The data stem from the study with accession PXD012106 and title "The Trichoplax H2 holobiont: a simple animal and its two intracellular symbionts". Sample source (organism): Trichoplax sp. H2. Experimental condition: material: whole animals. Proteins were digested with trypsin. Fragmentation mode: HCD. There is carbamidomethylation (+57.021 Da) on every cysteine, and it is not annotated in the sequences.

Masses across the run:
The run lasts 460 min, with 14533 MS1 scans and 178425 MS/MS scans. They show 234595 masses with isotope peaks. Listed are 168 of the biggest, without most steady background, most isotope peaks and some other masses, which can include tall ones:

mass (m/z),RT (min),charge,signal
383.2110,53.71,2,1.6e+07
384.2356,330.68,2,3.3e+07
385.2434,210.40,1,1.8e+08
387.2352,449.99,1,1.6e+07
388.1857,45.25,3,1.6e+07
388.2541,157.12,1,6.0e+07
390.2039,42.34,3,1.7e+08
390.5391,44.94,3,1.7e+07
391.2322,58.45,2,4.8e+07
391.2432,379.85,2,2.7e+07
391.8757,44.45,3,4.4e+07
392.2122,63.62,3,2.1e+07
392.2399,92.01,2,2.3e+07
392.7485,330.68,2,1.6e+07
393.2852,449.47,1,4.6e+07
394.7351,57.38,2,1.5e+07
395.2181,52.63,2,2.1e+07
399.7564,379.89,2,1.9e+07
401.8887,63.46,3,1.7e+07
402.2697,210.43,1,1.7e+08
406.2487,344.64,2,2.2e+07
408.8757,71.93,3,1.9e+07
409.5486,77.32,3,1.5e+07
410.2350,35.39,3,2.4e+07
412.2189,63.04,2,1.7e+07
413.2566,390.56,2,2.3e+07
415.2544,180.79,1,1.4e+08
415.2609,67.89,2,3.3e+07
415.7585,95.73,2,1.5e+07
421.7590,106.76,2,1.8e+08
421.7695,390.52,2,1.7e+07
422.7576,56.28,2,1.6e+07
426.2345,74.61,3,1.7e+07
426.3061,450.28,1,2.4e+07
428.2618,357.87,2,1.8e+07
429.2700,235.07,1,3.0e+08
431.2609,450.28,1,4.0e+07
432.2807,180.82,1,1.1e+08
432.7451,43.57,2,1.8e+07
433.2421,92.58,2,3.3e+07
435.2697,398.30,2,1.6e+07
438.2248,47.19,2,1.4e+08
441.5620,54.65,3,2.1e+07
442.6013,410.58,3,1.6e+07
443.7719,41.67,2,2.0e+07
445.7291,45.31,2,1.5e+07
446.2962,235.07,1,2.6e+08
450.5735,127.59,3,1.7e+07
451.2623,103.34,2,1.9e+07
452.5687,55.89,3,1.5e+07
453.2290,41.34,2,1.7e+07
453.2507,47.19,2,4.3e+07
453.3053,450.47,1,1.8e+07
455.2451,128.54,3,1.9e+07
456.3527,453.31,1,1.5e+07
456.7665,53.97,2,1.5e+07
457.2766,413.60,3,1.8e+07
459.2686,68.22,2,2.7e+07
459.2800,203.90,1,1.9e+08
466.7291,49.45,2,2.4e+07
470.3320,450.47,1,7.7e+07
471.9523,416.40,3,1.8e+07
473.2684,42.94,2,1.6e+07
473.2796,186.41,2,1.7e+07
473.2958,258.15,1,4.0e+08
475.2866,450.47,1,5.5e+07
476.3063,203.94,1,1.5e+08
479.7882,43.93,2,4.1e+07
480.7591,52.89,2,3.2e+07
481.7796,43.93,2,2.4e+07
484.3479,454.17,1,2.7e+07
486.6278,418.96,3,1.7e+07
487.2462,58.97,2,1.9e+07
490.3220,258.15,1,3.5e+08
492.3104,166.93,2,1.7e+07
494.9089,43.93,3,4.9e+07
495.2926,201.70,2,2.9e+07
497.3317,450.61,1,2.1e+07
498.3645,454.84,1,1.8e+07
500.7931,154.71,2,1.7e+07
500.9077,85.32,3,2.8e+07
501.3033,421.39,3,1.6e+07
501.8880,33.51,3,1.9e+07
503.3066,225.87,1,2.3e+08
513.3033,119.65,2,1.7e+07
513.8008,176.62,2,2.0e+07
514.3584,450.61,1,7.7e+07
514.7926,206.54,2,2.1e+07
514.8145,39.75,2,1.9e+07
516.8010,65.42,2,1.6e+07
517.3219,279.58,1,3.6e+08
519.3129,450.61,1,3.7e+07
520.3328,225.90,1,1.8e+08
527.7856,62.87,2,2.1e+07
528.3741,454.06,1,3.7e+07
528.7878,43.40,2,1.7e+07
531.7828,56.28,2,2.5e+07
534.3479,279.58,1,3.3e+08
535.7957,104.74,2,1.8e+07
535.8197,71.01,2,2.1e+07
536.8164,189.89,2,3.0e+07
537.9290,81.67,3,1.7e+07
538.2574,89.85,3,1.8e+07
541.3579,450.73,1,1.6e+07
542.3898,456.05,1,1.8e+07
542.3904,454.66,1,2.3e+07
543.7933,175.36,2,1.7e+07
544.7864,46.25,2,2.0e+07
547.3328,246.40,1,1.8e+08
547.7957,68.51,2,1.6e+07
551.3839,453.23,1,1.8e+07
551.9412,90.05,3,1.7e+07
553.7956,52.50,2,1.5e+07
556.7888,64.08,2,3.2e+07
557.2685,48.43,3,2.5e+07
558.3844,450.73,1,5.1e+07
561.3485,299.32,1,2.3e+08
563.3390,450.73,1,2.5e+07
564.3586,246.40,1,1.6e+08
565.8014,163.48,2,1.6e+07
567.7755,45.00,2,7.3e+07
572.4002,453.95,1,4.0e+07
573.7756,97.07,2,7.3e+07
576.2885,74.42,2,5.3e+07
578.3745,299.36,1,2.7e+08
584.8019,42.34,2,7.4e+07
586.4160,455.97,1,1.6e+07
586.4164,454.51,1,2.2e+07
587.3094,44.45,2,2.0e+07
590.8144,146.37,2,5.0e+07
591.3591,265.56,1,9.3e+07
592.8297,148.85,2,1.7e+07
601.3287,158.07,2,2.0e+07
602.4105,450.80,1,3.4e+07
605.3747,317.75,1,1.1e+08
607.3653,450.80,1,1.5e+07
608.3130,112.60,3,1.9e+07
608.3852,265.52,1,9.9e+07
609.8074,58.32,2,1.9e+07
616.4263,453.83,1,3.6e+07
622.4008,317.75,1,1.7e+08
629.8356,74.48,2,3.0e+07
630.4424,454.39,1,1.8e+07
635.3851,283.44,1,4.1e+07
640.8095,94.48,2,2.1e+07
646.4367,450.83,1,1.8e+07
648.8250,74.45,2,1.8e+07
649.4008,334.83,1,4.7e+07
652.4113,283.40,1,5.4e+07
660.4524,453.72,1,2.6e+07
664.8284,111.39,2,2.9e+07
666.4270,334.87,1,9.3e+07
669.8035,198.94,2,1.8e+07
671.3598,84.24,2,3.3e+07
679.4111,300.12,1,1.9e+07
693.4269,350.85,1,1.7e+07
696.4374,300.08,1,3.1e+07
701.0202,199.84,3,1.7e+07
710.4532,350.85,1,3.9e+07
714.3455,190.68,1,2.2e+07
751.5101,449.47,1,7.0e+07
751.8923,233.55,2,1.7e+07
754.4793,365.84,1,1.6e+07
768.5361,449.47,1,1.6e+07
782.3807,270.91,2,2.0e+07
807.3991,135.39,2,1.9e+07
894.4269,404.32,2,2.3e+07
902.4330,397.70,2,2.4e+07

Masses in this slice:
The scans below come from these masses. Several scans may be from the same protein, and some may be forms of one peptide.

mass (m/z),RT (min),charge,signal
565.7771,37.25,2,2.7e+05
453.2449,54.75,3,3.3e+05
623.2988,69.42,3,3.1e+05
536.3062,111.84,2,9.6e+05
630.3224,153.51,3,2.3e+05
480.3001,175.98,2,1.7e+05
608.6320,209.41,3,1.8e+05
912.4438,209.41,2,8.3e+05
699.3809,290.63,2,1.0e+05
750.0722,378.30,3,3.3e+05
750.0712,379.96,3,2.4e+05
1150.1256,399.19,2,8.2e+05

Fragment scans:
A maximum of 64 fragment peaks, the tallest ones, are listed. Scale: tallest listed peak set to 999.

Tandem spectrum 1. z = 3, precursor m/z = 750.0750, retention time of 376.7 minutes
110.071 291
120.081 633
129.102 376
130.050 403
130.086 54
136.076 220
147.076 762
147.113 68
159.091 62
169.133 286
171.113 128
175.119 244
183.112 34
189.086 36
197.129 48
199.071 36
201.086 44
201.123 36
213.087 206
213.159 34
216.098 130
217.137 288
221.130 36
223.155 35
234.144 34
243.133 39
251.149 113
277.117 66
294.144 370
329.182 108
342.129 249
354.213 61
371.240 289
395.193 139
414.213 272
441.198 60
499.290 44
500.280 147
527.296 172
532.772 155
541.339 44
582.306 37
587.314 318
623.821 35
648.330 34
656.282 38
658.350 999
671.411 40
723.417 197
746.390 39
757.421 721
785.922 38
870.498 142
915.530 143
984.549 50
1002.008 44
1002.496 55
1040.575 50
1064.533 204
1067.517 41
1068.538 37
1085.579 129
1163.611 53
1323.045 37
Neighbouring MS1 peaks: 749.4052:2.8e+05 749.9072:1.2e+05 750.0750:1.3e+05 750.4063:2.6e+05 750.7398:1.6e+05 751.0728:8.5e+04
What it could be:
- YIHLPVPDEVTNLVASEPVR (90%)
Protein: Uncharacterized protein (TRIADDRAFT_62006, B3SCK6, Trichoplax adhaerens)
Assignments:
658.350,y6
757.421,y7
587.314,y5
110.071,imm H
371.240,y3
169.133,PV-CO internal
414.213,b3
342.129,PDE internal
175.119,y1
136.076,imm Y
213.087,PD internal
1064.533,b9
723.417,b6
527.296,b4
532.772,b9 2+
500.280,y4
870.498,y8
216.098,TN internal
1085.579,y10
171.113,VA internal
251.149,IH internal
329.182,TNL internal
354.213,y3-NH3
441.198,VPDE internal
1163.611,b10
984.549,y9
197.129,PV internal
746.390,b13 2+
582.306,b10 2+
201.123,VT internal
623.821,b11-H2O 2+
223.155,IH-CO internal
213.159,LV internal
183.112,VT-H2O internal

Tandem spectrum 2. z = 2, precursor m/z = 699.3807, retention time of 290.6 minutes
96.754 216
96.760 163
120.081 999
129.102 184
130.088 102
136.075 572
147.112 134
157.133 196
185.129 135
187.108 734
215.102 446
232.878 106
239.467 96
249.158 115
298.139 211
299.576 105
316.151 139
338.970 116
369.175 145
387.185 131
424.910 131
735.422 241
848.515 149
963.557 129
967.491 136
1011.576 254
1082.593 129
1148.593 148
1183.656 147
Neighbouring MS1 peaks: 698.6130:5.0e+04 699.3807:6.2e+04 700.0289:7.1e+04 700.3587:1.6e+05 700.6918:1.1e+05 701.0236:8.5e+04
What it could be:
- DVTAYLTSITSVK (99%)
Protein: Uncharacterized protein (TRIADDRAFT_62006, B3SCK6, Trichoplax adhaerens)
Assignments:
187.108,a2
136.075,imm Y
215.102,b2
1011.576,y9
735.422,y7
298.139,b3-H2O
129.102,y1-H2O
848.515,y8
1183.656,y11
369.175,b4-H2O
316.151,b3
147.112,y1
387.185,b4
1082.593,y10
130.088,y1-NH3

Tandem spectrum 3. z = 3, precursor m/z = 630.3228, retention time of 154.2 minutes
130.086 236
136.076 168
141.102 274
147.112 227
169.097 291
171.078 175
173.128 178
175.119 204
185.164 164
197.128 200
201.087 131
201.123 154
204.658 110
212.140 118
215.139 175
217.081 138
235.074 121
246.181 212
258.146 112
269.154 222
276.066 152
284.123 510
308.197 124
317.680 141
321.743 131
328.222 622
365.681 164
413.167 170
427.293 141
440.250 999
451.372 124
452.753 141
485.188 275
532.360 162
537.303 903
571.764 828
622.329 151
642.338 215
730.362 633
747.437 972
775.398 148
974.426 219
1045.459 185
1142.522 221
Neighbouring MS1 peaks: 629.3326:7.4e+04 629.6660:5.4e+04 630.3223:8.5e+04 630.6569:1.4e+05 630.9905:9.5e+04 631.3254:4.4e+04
What it could be:
- KPDVPPLPADEPEEEVK (99%)
Protein: Uncharacterized protein (TRIADDRAFT_62006, B3SCK6, Trichoplax adhaerens)
Assignments:
440.250,b4
747.437,b7
537.303,b5
571.764,y10 2+
730.362,y6
284.123,PAD internal
169.097,PA internal
485.188,EPEE internal
141.102,PA-CO internal
130.086,y1-NH3
147.112,y1
269.154,b5 2+
1142.522,y10
974.426,y8
246.181,y2
197.128,VP internal
1045.459,y9
413.167,PADE internal
365.681,y6 2+
317.680,b6 2+
308.197,PPL internal

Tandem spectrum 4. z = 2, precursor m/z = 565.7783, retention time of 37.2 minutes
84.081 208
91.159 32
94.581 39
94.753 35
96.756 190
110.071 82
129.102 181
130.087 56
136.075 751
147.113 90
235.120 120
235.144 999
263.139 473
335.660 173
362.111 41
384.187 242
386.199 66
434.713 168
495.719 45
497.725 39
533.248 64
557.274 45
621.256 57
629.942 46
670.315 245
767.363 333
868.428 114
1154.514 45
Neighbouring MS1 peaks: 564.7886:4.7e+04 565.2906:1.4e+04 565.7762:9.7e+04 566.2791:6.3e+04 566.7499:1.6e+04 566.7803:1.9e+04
What it could be:
- YVTPHEQEK (99%)
Protein: Uncharacterized protein (TRIADDRAFT_62006, B3SCK6, Trichoplax adhaerens)
Assignments:
235.144,a2
136.075,imm Y
263.139,b2
767.363,y6
670.315,y5
384.187,y6 2+
84.081,imm K-NH3
129.102,y1-H2O
335.660,y5 2+
434.713,y7 2+
235.120,PH internal
868.428,y7
147.113,y1
110.071,imm H
386.199,y3-H2O
533.248,y4
130.087,y1-NH3

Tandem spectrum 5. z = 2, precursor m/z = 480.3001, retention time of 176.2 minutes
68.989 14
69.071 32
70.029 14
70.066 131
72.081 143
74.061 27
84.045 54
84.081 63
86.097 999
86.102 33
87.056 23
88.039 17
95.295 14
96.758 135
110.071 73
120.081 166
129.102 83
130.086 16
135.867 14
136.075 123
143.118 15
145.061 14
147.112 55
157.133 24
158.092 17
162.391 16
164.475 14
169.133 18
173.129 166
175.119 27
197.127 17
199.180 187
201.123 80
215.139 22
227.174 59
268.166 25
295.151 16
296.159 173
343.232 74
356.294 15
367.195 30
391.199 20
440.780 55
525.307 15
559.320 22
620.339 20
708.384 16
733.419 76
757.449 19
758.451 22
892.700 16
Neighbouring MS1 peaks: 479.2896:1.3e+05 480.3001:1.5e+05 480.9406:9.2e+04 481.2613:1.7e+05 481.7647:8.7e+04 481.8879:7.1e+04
What it could be:
- ILLYNPVK (90%)
Protein: Large ribosomal subunit protein mL44 (TRIADDRAFT_54015, B3RQV8, Trichoplax adhaerens)
Assignments:
86.097,imm L/I
199.180,a2
72.081,imm V
70.066,imm P
136.075,imm Y
129.102,y1-H2O
733.419,y6
343.232,y3
84.081,imm K-NH3
227.174,b2
147.112,y1
87.056,imm N
620.339,y5
169.133,PV-CO internal
197.127,PV internal
130.086,y1-NH3

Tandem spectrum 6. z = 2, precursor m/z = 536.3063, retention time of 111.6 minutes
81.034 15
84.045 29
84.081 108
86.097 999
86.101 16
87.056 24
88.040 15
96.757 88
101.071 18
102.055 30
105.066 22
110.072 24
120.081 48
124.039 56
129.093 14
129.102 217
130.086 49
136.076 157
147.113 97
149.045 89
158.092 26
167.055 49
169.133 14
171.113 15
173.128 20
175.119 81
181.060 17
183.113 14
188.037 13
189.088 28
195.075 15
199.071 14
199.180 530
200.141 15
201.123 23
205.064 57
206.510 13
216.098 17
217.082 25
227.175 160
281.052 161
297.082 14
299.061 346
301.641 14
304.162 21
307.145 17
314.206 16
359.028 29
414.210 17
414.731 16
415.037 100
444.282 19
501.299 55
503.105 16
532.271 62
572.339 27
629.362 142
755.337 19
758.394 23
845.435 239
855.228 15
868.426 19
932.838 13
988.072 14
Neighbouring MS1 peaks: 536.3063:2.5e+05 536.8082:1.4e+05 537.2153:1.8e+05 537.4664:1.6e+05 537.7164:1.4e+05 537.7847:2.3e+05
What it could be:
- LLSEGAGPSIK (99%)
Protein: Large ribosomal subunit protein mL44 (TRIADDRAFT_54015, B3RQV8, Trichoplax adhaerens)
Assignments:
86.097,imm L/I
199.180,a2
845.435,y9
129.102,y1-H2O
227.175,b2
629.362,y7
84.081,imm K-NH3
147.113,y1
501.299,y5
130.086,y1-NH3
102.055,imm E
84.045,imm E-H2O
189.088,SE-CO internal
572.339,y6
217.082,SE internal
201.123,LS internal
758.394,y8
173.128,LS-CO internal
444.282,y4
314.206,b3
183.113,LS-H2O internal
199.071,SE-H2O internal

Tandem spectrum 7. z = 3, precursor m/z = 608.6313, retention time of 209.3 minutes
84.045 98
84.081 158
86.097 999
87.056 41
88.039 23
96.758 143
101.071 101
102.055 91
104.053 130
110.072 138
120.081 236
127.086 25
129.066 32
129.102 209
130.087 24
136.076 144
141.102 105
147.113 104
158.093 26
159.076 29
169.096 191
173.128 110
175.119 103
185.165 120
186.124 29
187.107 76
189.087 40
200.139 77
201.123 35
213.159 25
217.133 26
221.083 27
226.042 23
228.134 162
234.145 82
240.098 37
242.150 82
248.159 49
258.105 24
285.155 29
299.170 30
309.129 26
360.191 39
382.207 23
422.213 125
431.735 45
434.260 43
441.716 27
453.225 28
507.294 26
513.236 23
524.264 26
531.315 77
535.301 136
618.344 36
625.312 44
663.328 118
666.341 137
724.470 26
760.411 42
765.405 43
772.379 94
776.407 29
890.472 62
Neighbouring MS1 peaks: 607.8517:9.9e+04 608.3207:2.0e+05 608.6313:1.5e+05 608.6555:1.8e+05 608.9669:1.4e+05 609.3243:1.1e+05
What it could be:
- INAFTEGGDGPFSPTVSK (99%)
Protein: Uncharacterized protein (TRIADDRAFT_62006, B3SCK6, Trichoplax adhaerens)
Assignments:
86.097,imm L/I
120.081,imm F
129.102,y1-H2O
228.134,b2
84.081,imm K-NH3
147.113,y1
84.045,imm E-H2O
102.055,imm E
234.145,y2
531.315,y5
200.139,a2
431.735,y8 2+
434.260,y4
765.405,y7
87.056,imm N
618.344,y6
299.170,b3
130.087,y1-NH3
88.039,imm D

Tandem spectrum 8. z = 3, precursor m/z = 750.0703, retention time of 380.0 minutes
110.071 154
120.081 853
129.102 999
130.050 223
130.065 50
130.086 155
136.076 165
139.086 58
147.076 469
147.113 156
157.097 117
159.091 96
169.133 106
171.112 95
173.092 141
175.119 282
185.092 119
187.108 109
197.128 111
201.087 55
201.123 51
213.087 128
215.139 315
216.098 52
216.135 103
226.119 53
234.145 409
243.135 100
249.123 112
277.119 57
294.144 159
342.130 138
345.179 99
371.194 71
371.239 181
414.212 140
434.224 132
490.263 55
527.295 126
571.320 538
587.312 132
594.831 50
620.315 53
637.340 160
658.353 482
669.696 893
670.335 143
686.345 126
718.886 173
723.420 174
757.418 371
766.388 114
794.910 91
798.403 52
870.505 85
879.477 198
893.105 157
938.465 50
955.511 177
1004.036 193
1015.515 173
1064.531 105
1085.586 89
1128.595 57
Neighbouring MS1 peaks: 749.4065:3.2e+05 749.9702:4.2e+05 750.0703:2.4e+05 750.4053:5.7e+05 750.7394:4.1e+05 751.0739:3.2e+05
Same precursor as scan 1, but 3 min later. Recurring here: that scan's b9, y1, y3, y5, y6, y7, y8 and y10.
What it could be:
- YIHLPVPDEVTNLVASEPVR (99%)
Protein: Uncharacterized protein (TRIADDRAFT_62006, B3SCK6, Trichoplax adhaerens)
Assignments:
658.353,y6
757.418,y7
175.119,y1
371.239,y3
723.420,b6
136.076,imm Y
110.071,imm H
414.212,b3
342.130,PDE internal
587.312,y5
527.295,b4
1064.531,b9
1085.586,y10
870.505,y8
Probable co-eluting peptide: ELPPTVEELLISNKDPLADR (3+, m/z 750.41): b2 243.135, y5 571.320, y6 686.345, y9 1015.515, y10 1128.595

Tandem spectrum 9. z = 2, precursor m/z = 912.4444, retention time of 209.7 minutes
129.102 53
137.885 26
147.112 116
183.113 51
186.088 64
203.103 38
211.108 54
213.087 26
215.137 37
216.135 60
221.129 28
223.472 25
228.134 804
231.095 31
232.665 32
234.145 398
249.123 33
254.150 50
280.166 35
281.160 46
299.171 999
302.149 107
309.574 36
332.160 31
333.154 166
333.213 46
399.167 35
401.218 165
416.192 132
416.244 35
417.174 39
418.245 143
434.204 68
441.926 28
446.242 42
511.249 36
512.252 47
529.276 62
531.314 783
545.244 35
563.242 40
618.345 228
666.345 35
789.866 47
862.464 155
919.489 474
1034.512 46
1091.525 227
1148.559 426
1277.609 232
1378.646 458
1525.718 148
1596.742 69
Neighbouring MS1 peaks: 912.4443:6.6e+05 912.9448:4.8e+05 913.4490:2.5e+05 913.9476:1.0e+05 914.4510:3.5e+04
Same neutral mass as scan 7, at another charge and at about the same time. The peaks in common include that scan's b2, b3, y1, y2, y5 and y6.
What it could be:
- INAFTEGGDGPFSPTVSK (99%)
Protein: Uncharacterized protein (TRIADDRAFT_62006, B3SCK6, Trichoplax adhaerens)
Assignments:
299.171,b3
228.134,b2
531.314,y5
919.489,y9
1378.646,y14
1148.559,y12
234.145,y2
1277.609,y13
618.345,y6
1091.525,y11
333.154,NAF internal
862.464,y8
1525.718,y15
418.245,a4
147.112,y1
302.149,GPF internal
1596.742,y16
434.204,NAFT internal
186.088,NA internal
529.276,b5-H2O
216.135,y2-H2O
211.108,b2-NH3
129.102,y1-H2O
789.866,y16-H2O 2+
281.160,b3-H2O
1034.512,y10
333.213,y3
446.242,b4
417.174,DGPF internal
249.123,FT internal
332.160,PFS internal
221.129,FT-CO internal

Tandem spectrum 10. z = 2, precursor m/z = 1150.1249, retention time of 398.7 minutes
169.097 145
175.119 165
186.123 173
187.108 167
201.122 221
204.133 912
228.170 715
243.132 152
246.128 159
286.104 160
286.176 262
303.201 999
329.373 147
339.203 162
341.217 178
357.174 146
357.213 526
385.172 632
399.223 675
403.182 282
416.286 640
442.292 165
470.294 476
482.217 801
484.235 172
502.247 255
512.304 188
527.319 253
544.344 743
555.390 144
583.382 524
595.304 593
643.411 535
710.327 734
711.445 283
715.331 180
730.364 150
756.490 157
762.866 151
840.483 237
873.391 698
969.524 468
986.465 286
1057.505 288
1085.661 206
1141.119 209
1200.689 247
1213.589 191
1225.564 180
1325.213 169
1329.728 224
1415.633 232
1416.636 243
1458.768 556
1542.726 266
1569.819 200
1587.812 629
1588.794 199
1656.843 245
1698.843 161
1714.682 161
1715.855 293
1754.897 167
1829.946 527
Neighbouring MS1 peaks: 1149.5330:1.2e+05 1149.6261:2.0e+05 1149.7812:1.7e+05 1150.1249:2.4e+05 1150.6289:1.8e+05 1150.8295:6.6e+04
What it could be: none found

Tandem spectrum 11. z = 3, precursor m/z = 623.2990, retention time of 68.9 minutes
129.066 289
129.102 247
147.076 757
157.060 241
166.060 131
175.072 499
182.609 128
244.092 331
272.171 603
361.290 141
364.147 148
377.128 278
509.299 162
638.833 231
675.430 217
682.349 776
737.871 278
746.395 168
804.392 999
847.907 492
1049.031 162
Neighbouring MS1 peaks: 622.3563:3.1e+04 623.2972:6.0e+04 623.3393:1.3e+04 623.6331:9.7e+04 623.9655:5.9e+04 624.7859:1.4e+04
What it could be:
- SSSDQSSGDNLDKFKPR (90%)
Protein: Large ribosomal subunit protein mL44 (TRIADDRAFT_54015, B3RQV8, Trichoplax adhaerens)
Assignments:
682.349,y12 2+
147.076,a2
272.171,y2
175.072,b2
244.092,b3-H2O
377.128,b4
737.871,y13-NH3 2+
157.060,b2-H2O
638.833,y11 2+
675.430,y5
746.395,y13 2+
509.299,y8 2+

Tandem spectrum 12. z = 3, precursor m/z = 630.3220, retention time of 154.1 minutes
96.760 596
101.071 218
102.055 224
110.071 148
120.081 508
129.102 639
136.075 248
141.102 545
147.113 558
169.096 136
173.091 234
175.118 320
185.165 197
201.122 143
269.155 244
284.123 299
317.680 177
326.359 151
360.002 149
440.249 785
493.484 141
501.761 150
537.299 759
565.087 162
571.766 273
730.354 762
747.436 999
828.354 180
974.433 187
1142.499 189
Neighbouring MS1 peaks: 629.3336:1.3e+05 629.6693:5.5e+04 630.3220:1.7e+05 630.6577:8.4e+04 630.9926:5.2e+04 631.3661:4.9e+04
The same precursor as scan 3 and at about the same time. Recurring here: scan 3's b5 2+, b6 2+, b7, y1, y6, y8, y10 and y10 2+.
What it could be:
- KPDVPPLPADEPEEEVK (90%)
Protein: Uncharacterized protein (TRIADDRAFT_62006, B3SCK6, Trichoplax adhaerens)
Assignments:
747.436,b7
440.249,b4
730.354,y6
537.299,b5
129.102,y1-H2O
147.113,y1
141.102,PA-CO internal
284.123,PAD internal
571.766,y10 2+
269.155,b5 2+
102.055,imm E
1142.499,y10
974.433,y8
317.680,b6 2+
169.096,PA internal

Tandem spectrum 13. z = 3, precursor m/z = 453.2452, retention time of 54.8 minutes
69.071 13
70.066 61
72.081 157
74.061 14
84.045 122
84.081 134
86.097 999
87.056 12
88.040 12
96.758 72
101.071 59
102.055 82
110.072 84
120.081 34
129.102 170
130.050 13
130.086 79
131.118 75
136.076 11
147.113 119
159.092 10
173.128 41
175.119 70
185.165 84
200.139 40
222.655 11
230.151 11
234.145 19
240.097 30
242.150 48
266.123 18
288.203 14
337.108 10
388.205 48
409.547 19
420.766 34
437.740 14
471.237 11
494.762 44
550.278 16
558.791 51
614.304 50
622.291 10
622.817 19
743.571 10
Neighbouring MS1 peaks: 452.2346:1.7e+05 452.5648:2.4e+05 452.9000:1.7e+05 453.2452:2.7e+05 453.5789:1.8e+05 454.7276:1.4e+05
What it could be:
- IQQNVSEDRLR (99%)
Protein: Large ribosomal subunit protein mL44 (TRIADDRAFT_54015, B3RQV8, Trichoplax adhaerens)
Assignments:
86.097,imm L/I
72.081,imm V
84.045,imm E-H2O
102.055,imm E
175.119,y1
101.071,imm Q
558.791,y9 2+
614.304,y10-NH3 2+
388.205,y6 2+
242.150,b2
494.762,y8 2+
622.817,y10 2+
550.278,y9-NH3 2+
288.203,y2
437.740,y7 2+
88.040,imm D
87.056,imm N
222.655,y3 2+

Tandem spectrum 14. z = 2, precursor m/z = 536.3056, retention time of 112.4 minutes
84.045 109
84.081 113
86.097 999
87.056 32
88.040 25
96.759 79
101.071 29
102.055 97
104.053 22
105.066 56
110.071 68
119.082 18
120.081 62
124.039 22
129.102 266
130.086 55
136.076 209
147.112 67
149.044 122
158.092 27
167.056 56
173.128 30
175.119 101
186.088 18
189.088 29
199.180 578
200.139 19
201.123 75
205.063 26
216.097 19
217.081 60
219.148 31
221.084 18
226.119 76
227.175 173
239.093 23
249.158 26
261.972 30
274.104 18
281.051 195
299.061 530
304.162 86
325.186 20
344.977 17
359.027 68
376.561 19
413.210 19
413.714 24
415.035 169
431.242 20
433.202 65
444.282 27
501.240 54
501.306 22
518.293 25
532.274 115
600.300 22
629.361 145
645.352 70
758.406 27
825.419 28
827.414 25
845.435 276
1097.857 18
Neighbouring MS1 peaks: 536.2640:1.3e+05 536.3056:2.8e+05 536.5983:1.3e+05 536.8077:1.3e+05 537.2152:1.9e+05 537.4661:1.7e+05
The same precursor as scan 6. Recurring here: that scan's b2, y1, y4, y5, y7, y8 and y9.
What it could be:
- LLSEGAGPSIK (99%)
Protein: Large ribosomal subunit protein mL44 (TRIADDRAFT_54015, B3RQV8, Trichoplax adhaerens)
Assignments:
86.097,imm L/I
199.180,a2
845.435,y9
129.102,y1-H2O
227.175,b2
629.361,y7
84.081,imm K-NH3
84.045,imm E-H2O
102.055,imm E
226.119,AGP internal
201.123,LS internal
147.112,y1
217.081,SE internal
130.086,y1-NH3
173.128,LS-CO internal
189.088,SE-CO internal
444.282,y4
758.406,y8
501.306,y5
186.088,GAG internal
274.104,SEG internal

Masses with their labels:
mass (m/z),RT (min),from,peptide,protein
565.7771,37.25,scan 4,YVTPHEQEK,Uncharacterized protein (B3SCK6)
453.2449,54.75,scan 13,IQQNVSEDRLR,Large ribosomal subunit protein mL44 (B3RQV8)
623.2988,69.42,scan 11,SSSDQSSGDNLDKFKPR,Large ribosomal subunit protein mL44 (B3RQV8)
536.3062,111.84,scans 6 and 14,LLSEGAGPSIK,Large ribosomal subunit protein mL44 (B3RQV8)
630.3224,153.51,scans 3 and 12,KPDVPPLPADEPEEEVK,Uncharacterized protein (B3SCK6)
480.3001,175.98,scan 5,ILLYNPVK,Large ribosomal subunit protein mL44 (B3RQV8)
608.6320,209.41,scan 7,INAFTEGGDGPFSPTVSK,Uncharacterized protein (B3SCK6)
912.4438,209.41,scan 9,INAFTEGGDGPFSPTVSK,Uncharacterized protein (B3SCK6)
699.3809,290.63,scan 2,DVTAYLTSITSVK,Uncharacterized protein (B3SCK6)
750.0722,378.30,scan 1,YIHLPVPDEVTNLVASEPVR,Uncharacterized protein (B3SCK6)
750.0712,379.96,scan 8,YIHLPVPDEVTNLVASEPVR,Uncharacterized protein (B3SCK6)
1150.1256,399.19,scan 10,unknown,-

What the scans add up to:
- Scans 1, 2, 3, 4, 7, 8, 9 and 12: 5 peptides of Uncharacterized protein (TRIADDRAFT_62006, B3SCK6, Trichoplax adhaerens). These scans cover residues 847-859, 916-953 and 1180-1205 of its 1318 residues.
- Scans 5, 6, 11, 13 and 14: 4 peptides of Large ribosomal subunit protein mL44 (TRIADDRAFT_54015, B3RQV8, Trichoplax adhaerens). These scans cover residues 58-74, 93-103, 206-213 and 306-316 of its 366 residues.